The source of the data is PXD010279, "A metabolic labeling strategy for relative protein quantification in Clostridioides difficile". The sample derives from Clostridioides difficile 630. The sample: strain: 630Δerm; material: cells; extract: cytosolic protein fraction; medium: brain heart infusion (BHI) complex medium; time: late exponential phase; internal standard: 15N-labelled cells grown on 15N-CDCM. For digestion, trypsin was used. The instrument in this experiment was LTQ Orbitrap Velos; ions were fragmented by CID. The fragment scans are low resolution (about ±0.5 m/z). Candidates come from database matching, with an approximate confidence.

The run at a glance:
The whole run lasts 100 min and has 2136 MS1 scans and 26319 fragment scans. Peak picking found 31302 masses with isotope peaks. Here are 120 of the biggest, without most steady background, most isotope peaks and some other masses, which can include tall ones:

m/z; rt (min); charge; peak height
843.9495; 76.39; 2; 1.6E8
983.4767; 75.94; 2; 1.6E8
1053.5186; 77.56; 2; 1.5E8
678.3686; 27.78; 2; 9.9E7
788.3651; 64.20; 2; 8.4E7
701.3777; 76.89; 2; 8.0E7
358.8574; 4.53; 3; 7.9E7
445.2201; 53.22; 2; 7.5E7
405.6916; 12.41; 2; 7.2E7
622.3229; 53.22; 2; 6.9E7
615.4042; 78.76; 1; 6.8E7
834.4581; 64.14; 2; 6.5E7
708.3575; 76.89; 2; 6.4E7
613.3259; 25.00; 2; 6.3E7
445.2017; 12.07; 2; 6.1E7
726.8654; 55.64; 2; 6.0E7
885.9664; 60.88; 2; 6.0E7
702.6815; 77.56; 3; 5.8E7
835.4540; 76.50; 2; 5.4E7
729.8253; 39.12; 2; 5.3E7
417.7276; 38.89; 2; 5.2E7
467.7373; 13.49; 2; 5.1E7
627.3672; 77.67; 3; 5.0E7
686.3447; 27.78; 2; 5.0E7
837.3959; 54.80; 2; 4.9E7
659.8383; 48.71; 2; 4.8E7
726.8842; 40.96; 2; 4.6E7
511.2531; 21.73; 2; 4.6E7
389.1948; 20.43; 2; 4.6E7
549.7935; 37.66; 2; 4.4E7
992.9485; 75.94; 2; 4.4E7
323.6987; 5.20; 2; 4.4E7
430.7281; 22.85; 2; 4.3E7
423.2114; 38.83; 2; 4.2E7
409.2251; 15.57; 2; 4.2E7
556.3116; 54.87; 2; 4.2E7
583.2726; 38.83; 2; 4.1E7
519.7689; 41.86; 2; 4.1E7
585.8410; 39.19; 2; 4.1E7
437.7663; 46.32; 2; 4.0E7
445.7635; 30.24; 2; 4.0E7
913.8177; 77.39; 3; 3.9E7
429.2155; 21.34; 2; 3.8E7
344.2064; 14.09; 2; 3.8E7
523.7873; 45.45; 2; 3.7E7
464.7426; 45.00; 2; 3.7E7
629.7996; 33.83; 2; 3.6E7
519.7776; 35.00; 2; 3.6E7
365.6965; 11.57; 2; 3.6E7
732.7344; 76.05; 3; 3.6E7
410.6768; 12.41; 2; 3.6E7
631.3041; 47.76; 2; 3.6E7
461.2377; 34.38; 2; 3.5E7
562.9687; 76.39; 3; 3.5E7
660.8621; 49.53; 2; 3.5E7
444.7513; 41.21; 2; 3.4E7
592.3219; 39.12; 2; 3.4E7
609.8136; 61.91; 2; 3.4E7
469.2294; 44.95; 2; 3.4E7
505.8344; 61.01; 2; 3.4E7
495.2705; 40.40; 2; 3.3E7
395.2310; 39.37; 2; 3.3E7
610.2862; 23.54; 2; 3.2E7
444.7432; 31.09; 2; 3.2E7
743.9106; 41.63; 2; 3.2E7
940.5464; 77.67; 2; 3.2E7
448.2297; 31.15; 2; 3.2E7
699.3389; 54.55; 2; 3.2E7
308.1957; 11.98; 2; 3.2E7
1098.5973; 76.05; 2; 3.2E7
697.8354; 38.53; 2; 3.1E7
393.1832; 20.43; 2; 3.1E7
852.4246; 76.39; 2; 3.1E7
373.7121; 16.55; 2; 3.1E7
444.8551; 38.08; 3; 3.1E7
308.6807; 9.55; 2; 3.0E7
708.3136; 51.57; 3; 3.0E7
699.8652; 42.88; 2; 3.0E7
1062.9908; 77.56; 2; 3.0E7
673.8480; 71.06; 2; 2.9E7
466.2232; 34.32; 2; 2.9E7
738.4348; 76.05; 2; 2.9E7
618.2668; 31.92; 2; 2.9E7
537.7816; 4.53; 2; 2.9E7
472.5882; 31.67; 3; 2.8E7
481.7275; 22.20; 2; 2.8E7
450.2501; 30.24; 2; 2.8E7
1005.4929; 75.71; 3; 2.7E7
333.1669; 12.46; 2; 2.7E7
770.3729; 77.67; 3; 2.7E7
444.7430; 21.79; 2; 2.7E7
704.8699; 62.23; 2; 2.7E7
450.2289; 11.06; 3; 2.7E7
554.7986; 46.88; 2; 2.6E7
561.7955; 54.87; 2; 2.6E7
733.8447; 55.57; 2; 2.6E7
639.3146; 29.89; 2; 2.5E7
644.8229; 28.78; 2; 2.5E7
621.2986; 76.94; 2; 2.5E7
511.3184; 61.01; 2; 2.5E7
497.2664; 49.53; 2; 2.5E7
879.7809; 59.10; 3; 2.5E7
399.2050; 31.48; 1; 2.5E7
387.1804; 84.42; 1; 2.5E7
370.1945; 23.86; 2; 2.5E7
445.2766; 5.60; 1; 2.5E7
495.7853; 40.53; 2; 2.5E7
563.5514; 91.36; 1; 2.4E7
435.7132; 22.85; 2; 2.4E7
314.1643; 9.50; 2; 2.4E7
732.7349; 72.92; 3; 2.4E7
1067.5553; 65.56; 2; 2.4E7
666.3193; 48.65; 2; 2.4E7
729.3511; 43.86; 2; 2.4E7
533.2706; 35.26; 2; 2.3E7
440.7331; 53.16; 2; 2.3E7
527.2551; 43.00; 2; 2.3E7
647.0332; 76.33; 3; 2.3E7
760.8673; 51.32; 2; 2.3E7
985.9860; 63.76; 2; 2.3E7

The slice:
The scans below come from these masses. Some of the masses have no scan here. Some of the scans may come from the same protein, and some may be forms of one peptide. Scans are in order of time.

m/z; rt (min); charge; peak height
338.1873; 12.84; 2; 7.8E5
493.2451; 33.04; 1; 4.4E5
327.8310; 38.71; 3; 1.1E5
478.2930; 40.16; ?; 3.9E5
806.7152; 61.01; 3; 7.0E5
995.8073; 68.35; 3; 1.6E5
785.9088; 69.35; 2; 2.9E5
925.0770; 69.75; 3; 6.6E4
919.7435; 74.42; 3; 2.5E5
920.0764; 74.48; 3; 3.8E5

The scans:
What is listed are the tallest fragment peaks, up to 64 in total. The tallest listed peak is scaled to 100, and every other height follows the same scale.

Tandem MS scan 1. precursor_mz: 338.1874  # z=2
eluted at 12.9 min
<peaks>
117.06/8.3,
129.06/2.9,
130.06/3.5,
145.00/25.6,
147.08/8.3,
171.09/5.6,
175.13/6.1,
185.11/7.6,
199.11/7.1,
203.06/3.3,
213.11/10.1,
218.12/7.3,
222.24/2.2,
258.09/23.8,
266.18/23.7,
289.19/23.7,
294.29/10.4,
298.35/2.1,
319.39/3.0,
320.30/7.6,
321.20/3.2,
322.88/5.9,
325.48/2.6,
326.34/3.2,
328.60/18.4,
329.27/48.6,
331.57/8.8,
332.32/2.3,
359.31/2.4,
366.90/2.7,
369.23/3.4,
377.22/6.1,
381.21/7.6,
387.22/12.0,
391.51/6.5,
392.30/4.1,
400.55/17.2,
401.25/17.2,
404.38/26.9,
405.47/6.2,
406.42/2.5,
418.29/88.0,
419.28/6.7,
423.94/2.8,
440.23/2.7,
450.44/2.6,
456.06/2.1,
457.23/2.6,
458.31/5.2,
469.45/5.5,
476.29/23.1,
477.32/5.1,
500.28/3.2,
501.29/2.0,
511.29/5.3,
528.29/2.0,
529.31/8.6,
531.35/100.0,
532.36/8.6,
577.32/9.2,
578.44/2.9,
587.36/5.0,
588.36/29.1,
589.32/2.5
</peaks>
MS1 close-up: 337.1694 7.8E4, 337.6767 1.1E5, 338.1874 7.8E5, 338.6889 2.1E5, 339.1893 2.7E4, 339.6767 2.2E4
Proposed peptide: SGLEAAK
Confidence in the match: very strong, 99%
Protein: ABC-type transport system, sugar-family extracellular solute-binding protein (CD630_25500, Q182N7)
Explained peaks: 531.35 = y5, 418.29 = y4, 329.27 = precursor-H2O(2+), 588.36 = y6, 145.00 = b2, 258.09 = b3, 289.19 = y3, 266.18 = y5(2+), 401.25 = y4-NH3, 387.22 = b4, 529.31 = b6, 532.36 = y5 M+1, 147.08 = y1, 117.06 = a2, 218.12 = y2, 419.28 = y4 M+1, 511.29 = b6-H2O, 458.31 = b5, 369.23 = b4-H2O, 440.23 = b5-H2O, 589.32 = y6 M+1

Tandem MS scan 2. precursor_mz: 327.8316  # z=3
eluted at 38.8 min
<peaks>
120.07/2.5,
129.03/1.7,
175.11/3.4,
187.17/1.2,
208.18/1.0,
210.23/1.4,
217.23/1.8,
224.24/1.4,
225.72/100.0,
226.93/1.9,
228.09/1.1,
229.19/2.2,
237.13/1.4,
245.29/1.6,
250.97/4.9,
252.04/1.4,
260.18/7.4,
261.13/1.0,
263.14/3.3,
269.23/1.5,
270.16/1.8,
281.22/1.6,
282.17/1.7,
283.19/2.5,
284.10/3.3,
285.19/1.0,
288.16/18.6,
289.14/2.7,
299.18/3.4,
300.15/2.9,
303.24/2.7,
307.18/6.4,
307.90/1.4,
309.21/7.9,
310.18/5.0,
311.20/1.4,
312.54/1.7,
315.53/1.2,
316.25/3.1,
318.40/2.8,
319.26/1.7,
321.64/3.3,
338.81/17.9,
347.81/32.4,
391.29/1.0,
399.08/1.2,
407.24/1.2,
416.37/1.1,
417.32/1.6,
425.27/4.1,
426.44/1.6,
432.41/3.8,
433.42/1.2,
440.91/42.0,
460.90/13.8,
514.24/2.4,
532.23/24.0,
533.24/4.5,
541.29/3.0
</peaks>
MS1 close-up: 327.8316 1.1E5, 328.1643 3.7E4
Proposed peptide: TWEDFKR
Confidence in the match: very strong, 99%
Protein: ABC-type transport system, sugar-family extracellular solute-binding protein (CD630_25500, Q182N7)
Explained peaks: 225.72 = y3(2+), 440.91 = y6(2+), 347.81 = y5(2+), 532.23 = b4, 288.16 = b2, 338.81 = y5-H2O(2+), 260.18 = a2, 533.24 = b4 M+1, 175.11 = y1, 303.24 = y2, 283.19 = y4(2+), 120.07 = imm(F)

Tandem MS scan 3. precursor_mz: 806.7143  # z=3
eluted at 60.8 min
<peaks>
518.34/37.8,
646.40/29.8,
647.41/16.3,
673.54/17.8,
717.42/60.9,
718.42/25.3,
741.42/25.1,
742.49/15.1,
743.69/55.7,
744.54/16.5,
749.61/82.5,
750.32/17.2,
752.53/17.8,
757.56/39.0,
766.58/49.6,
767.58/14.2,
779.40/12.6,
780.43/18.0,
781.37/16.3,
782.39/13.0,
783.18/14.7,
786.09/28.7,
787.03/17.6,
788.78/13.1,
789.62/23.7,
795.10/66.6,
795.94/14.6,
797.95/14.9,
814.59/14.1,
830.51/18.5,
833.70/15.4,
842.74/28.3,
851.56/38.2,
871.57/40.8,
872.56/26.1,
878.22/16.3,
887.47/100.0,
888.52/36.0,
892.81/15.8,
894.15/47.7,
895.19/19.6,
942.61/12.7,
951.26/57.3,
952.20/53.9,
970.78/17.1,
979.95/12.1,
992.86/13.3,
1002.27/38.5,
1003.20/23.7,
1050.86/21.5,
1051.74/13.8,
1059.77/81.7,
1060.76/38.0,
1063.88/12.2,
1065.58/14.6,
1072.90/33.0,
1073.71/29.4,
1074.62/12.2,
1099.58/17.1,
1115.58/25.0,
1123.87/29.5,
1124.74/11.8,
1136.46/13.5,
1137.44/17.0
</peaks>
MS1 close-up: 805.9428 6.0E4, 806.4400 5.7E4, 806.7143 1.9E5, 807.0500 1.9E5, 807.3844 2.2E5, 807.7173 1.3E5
Proposed peptide: ATQDTDGDGKIDQWGLAQGWGAK
Confidence in the match: very strong, 99%
Protein: ABC-type transport system, sugar-family extracellular solute-binding protein (CD630_25500, Q182N7)
Explained peaks: 887.47 = y9, 749.61 = y21(3+), 1059.77 = y20(2+), 795.10 = b15(2+), 717.42 = y7, 951.26 = b18(2+), 766.58 = b14(2+), 894.15 = y17(2+), 757.56 = b14-H2O(2+), 1002.27 = y19(2+), 851.56 = b16(2+), 518.34 = y5, 888.52 = y9 M+1, 1072.90 = b20(2+), 646.40 = y6, 1123.87 = y21(2+), 786.09 = b15-H2O(2+), 718.42 = y7 M+1, 830.51 = y8, 673.54 = b13(2+), 647.41 = y6 M+1, 779.40 = y14(2+)

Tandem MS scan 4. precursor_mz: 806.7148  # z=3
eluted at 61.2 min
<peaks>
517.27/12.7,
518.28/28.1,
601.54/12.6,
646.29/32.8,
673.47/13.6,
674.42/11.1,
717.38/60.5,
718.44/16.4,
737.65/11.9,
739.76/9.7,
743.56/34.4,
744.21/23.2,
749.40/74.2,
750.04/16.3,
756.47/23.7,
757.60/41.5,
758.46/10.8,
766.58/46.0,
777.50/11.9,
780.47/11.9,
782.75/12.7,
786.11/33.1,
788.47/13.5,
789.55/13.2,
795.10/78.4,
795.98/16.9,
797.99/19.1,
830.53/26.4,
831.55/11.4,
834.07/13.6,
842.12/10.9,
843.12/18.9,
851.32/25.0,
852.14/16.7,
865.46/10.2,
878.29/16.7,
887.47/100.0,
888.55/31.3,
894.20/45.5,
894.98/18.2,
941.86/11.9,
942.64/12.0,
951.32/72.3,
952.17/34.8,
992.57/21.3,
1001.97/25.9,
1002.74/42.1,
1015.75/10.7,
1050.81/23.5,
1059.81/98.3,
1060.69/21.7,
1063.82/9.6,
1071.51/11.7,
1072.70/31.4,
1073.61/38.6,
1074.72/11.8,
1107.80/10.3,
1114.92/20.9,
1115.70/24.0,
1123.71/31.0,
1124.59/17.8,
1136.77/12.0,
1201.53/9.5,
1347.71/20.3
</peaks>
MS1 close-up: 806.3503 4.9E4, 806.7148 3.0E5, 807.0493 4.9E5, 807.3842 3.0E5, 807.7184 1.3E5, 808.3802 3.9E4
The same precursor as scan 3 and at about the same time. Shared peaks include that scan's y7, y8, y9, y17(2+), y19(2+), y20(2+), y21(2+) and y21(3+).
Proposed peptide: ATQDTDGDGKIDQWGLAQGWGAK
Confidence in the match: very strong, 99%
Protein: ABC-type transport system, sugar-family extracellular solute-binding protein (CD630_25500, Q182N7)
Explained peaks: 887.47 = y9, 1059.81 = y20(2+), 795.10 = b15(2+), 749.40 = y21(3+), 951.32 = b18(2+) or y18(2+), 717.38 = y7, 766.58 = b14(2+), 894.20 = y17(2+), 1073.61 = y10, 646.29 = y6, 1072.70 = b20(2+), 888.55 = y9 M+1, 1123.71 = y21(2+), 518.28 = y5, 830.53 = y8, 1001.97 = y19(2+), 851.32 = b16(2+), 718.44 = y7 M+1, 673.47 = b13(2+), 517.27 = b5, 601.54 = y11(2+), 1136.77 = b22(2+), 1074.72 = y10 M+1, 831.55 = y8 M+1, 865.46 = y16(2+), 1201.53 = y11

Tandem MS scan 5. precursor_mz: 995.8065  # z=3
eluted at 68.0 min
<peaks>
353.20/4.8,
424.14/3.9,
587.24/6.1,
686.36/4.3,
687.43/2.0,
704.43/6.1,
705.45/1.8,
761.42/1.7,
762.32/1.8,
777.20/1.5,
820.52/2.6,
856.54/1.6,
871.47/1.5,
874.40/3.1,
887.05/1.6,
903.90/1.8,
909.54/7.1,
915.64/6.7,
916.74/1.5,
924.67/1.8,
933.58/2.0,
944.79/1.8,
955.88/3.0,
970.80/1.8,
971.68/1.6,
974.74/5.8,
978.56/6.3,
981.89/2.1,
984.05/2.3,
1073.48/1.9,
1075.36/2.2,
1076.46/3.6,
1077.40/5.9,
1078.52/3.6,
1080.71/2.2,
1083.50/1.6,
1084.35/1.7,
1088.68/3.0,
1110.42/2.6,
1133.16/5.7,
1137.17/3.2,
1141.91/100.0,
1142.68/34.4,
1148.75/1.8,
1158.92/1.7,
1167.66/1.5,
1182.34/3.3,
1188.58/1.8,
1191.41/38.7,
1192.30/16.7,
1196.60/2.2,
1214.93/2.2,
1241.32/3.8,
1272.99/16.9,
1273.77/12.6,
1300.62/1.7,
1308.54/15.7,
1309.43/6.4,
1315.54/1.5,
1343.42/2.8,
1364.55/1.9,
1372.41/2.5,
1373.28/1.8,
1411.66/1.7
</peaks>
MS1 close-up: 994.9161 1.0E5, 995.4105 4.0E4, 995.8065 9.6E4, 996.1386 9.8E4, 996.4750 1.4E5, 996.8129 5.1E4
Proposed peptide: ELQAYVPEDSLSKDSNEM[+15.9949]IESVFGPGK
Confidence in the match: strong, 90%
Protein: ABC-type transport system, sugar-family extracellular solute-binding protein (CD630_25500, Q182N7)
Explained peaks: 1141.91 = y21(2+), 1191.41 = y22(2+) or b21(2+), 1272.99 = y23(2+), 1308.54 = y24(2+), 704.43 = b6, 353.20 = b3-H2O, 424.14 = b4-H2O, 1241.32 = b22(2+), 1343.42 = b24(2+), 820.52 = y8, 1372.41 = y25(2+), 1080.71 = y10, 933.58 = y9, 705.45 = b6 M+1

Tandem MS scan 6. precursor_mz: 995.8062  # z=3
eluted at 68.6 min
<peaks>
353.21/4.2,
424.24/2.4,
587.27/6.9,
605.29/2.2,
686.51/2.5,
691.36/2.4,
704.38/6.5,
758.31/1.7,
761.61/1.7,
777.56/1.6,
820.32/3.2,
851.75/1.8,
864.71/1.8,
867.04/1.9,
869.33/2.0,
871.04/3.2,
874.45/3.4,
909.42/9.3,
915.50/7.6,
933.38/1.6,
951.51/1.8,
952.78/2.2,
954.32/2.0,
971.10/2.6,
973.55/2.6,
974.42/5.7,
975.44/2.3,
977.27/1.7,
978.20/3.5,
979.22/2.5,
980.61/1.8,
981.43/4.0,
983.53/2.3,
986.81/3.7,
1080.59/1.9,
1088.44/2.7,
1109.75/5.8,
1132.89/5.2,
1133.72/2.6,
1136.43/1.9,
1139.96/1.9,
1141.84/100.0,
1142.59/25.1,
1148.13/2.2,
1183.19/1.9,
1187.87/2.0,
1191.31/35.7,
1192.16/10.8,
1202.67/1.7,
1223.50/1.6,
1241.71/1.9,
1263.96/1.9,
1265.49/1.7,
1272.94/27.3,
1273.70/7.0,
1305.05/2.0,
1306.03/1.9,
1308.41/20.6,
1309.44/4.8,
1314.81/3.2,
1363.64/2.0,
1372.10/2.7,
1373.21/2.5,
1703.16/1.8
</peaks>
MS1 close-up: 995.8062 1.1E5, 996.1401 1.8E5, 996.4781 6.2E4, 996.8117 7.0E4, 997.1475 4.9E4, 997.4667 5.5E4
The same precursor as scan 5. The peaks in common include scan 5's b6, y8, y21(2+), y23(2+), y24(2+) and y25(2+).
Proposed peptide: ELQAYVPEDSLSKDSNEM[+15.9949]IESVFGPGK
Confidence in the match: very strong, 99%
Protein: ABC-type transport system, sugar-family extracellular solute-binding protein (CD630_25500, Q182N7)
Explained peaks: 1141.84 = y21(2+), 1191.31 = y22(2+), 1272.94 = y23(2+), 1308.41 = y24(2+), 909.42 = y25-H2O(3+), 704.38 = b6, 353.21 = b3-H2O, 871.04 = y16(2+), 820.32 = y8, 1372.10 = y25(2+), 971.10 = y18(2+), 424.24 = b4-H2O, 691.36 = y7, 605.29 = b5, 1148.13 = b20(2+)

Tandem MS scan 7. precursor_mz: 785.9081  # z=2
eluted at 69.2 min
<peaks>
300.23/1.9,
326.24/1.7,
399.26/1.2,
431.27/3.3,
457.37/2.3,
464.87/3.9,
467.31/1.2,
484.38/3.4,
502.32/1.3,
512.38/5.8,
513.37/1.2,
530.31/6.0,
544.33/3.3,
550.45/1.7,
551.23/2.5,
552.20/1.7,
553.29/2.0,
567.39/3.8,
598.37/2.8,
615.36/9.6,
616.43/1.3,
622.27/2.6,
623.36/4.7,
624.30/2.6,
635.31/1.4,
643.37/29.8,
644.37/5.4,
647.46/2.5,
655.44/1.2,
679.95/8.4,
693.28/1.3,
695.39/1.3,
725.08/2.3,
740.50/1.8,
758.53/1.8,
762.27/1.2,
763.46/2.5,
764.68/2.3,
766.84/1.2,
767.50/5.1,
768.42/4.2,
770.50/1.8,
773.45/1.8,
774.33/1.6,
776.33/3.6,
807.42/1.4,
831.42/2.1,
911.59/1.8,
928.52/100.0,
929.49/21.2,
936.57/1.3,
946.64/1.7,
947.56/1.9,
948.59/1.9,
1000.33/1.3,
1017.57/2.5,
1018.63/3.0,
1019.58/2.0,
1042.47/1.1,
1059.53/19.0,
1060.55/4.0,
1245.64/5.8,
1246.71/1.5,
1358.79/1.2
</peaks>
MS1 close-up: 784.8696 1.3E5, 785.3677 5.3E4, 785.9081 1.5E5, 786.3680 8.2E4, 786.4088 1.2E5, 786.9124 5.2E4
Proposed peptide: LVLWMPPVENNMK
Confidence in the match: very strong, 99%
Protein: ABC-type transport system, sugar-family extracellular solute-binding protein (CD630_25500, Q182N7)
Explained peaks: 928.52 = y8, 643.37 = b5, 929.49 = y8 M+1, 1059.53 = y9, 615.36 = a5, 679.95 = y11(2+), 530.31 = y9(2+), 512.38 = b4, 1245.64 = y10, 644.37 = b5 M+1, 623.36 = y10(2+), 1060.55 = y9 M+1, 464.87 = y8(2+), 484.38 = a4, 831.42 = y7, 740.50 = b6, 1246.71 = y10 M+1, 635.31 = y5, 936.57 = b8, 513.37 = b4 M+1

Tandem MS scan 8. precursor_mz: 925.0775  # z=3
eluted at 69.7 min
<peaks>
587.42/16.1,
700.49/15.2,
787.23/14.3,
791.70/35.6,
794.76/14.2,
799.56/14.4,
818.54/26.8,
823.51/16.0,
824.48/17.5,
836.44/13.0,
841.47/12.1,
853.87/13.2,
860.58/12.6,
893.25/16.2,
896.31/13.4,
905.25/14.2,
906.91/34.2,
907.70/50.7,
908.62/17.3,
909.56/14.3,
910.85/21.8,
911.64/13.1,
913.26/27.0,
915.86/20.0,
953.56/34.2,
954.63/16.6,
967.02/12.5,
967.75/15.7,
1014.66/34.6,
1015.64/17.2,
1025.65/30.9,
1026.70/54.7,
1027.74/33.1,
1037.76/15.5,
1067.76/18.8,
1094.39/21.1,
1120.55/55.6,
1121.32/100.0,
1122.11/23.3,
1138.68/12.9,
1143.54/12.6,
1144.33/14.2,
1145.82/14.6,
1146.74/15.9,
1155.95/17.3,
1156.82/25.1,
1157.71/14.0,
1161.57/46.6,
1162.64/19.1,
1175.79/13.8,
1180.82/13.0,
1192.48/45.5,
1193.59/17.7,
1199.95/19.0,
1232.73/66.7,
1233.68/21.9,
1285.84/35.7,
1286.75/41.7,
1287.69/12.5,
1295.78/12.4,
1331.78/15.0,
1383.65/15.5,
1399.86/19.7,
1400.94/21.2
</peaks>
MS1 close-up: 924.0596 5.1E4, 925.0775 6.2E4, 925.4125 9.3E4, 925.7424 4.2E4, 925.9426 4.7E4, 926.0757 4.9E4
Proposed peptide: TSEMM[+15.9949]GGMYGMPFQAANPGVLYYNK
Confidence in the match: very weak, 30%
Other contenders: TSEM[+15.9949]MGGMYGMPFQAANPGVLYYNK (very weak, 25%); TSEMMGGM[+15.9949]YGMPFQAANPGVLYYNK (very weak, 25%)
The doubt is over which residue is modified.
Protein: ABC-type transport system, sugar-family extracellular solute-binding protein (CD630_25500, Q182N7)
Explained peaks, taking the likeliest candidate: 1120.55 = y10-H2O, 1192.48 = b11, 791.70 = y14(2+), 953.56 = y8, 818.54 = b15(2+), 910.85 = b17(2+), 1193.59 = b11 M+1, 954.63 = y8 M+1, 587.42 = y4, 1037.76 = b20(2+), 700.49 = y5, 799.56 = y6, 1175.79 = b22(2+), 853.87 = b16(2+), 1138.68 = y10, 967.02 = y17(2+), 841.47 = b8

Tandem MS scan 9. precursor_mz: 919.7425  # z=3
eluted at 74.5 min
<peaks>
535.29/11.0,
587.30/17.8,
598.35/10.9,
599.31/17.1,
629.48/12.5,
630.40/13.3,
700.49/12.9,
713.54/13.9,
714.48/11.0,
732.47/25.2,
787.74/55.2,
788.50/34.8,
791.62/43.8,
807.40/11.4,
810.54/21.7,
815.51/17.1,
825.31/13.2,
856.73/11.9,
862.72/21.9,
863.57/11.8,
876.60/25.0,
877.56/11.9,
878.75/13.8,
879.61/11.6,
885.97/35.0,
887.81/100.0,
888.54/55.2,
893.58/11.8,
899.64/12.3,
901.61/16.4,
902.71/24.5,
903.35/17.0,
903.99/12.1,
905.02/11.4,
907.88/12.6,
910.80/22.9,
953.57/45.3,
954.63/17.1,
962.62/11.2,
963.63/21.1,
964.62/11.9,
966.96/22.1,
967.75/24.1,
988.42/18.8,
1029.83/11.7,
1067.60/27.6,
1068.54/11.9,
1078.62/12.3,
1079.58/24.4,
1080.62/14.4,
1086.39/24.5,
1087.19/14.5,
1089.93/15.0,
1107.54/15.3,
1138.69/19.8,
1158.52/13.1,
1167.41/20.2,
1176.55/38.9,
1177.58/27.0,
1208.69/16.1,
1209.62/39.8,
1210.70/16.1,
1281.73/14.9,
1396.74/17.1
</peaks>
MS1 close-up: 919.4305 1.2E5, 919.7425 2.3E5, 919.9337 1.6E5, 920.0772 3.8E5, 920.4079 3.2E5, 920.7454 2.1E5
Proposed peptide: TSEMMGGMYGMPFQAANPGVLYYNK
Confidence in the match: strong, 90%
Protein: ABC-type transport system, sugar-family extracellular solute-binding protein (CD630_25500, Q182N7)
Explained peaks: 953.57 = y8, 791.62 = y14(2+), 1209.62 = y11, 1176.55 = b11, 1067.60 = y9, 1177.58 = b11 M+1, 966.96 = y17(2+), 810.54 = b15(2+), 1138.69 = y10, 988.42 = b9, 587.30 = y4, 954.63 = y8 M+1, 1210.70 = y11 M+1, 825.31 = b8, 1158.52 = b22-H2O(2+) or b11-H2O, 700.49 = y5, 1068.54 = y9 M+1

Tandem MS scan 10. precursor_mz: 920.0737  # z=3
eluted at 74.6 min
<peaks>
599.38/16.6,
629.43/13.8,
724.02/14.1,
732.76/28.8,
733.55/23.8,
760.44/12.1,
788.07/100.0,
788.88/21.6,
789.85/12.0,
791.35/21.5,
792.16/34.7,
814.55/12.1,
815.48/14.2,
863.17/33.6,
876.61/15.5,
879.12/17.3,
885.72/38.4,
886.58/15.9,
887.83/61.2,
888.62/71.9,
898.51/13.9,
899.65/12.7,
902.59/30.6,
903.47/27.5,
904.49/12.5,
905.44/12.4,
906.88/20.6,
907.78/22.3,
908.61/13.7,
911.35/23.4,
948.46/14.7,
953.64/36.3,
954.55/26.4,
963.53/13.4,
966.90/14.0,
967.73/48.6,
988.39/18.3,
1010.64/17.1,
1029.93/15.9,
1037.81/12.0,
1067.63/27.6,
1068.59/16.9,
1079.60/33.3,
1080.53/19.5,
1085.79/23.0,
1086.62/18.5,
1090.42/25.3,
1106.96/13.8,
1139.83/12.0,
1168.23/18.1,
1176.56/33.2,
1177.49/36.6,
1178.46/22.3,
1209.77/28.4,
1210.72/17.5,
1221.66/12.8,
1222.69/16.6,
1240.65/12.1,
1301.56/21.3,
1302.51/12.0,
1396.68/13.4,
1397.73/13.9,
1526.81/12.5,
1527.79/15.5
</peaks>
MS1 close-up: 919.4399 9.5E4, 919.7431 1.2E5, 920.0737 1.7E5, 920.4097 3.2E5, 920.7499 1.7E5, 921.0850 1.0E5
Relative to scan 9, this peptide measures about 0.99 Da heavier. Shared peaks include scan 9's b9, b11 and y8.
Proposed peptide: TSEMMGGMYGMPFQAAN[+0.9840]PGVLYYNK
Confidence in the match: moderate, 70%
Other contenders: TSEMMGGMYGMPFQ[+0.9840]AANPGVLYYNK (very weak, 5%)
The doubt is over which residue is modified.
Protein: ABC-type transport system, sugar-family extracellular solute-binding protein (CD630_25500, Q182N7), if the peptide is right
Explained peaks, taking the likeliest candidate: 967.73 = y17(2+), 885.72 = y16(2+), 953.64 = y8, 792.16 = y14(2+), 1176.56 = b11, 954.55 = y8 M+1, 1090.42 = y20(2+), 988.39 = b9, 1168.23 = b22(2+), 1029.93 = b20(2+), 1240.65 = b23-H2O(2+)

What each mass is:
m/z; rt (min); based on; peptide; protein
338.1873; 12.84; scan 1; SGLEAAK; ABC-type transport system, sugar-family extracellular solute-binding protein (Q182N7)
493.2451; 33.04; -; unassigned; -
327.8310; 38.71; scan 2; TWEDFKR; ABC-type transport system, sugar-family extracellular solute-binding protein (Q182N7)
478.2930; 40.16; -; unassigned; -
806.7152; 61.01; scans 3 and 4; ATQDTDGDGKIDQWGLAQGWGAK; ABC-type transport system, sugar-family extracellular solute-binding protein (Q182N7)
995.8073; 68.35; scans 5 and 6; ELQAYVPEDSLSKDSNEM[+15.9949]IESVFGPGK; ABC-type transport system, sugar-family extracellular solute-binding protein (Q182N7)
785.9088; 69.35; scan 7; LVLWMPPVENNMK; ABC-type transport system, sugar-family extracellular solute-binding protein (Q182N7)
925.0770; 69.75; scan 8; TSEMM[+15.9949]GGMYGMPFQAANPGVLYYNK (site uncertain); ABC-type transport system, sugar-family extracellular solute-binding protein (Q182N7)
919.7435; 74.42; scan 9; TSEMMGGMYGMPFQAANPGVLYYNK; ABC-type transport system, sugar-family extracellular solute-binding protein (Q182N7)
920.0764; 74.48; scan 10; TSEMMGGMYGMPFQAAN[+0.9840]PGVLYYNK (uncertain); ABC-type transport system, sugar-family extracellular solute-binding protein (Q182N7), if the peptide is right

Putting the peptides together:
- Scans 1, 2, 3, 4, 5, 6, 7, 8 and 9: 6 peptides of ABC-type transport system, sugar-family extracellular solute-binding protein (CD630_25500, Q182N7). These scans cover residues 41-53, 134-158, 171-177, 182-204, 238-244 and 248-274 of its 425 residues. Scan 10 may belong here too.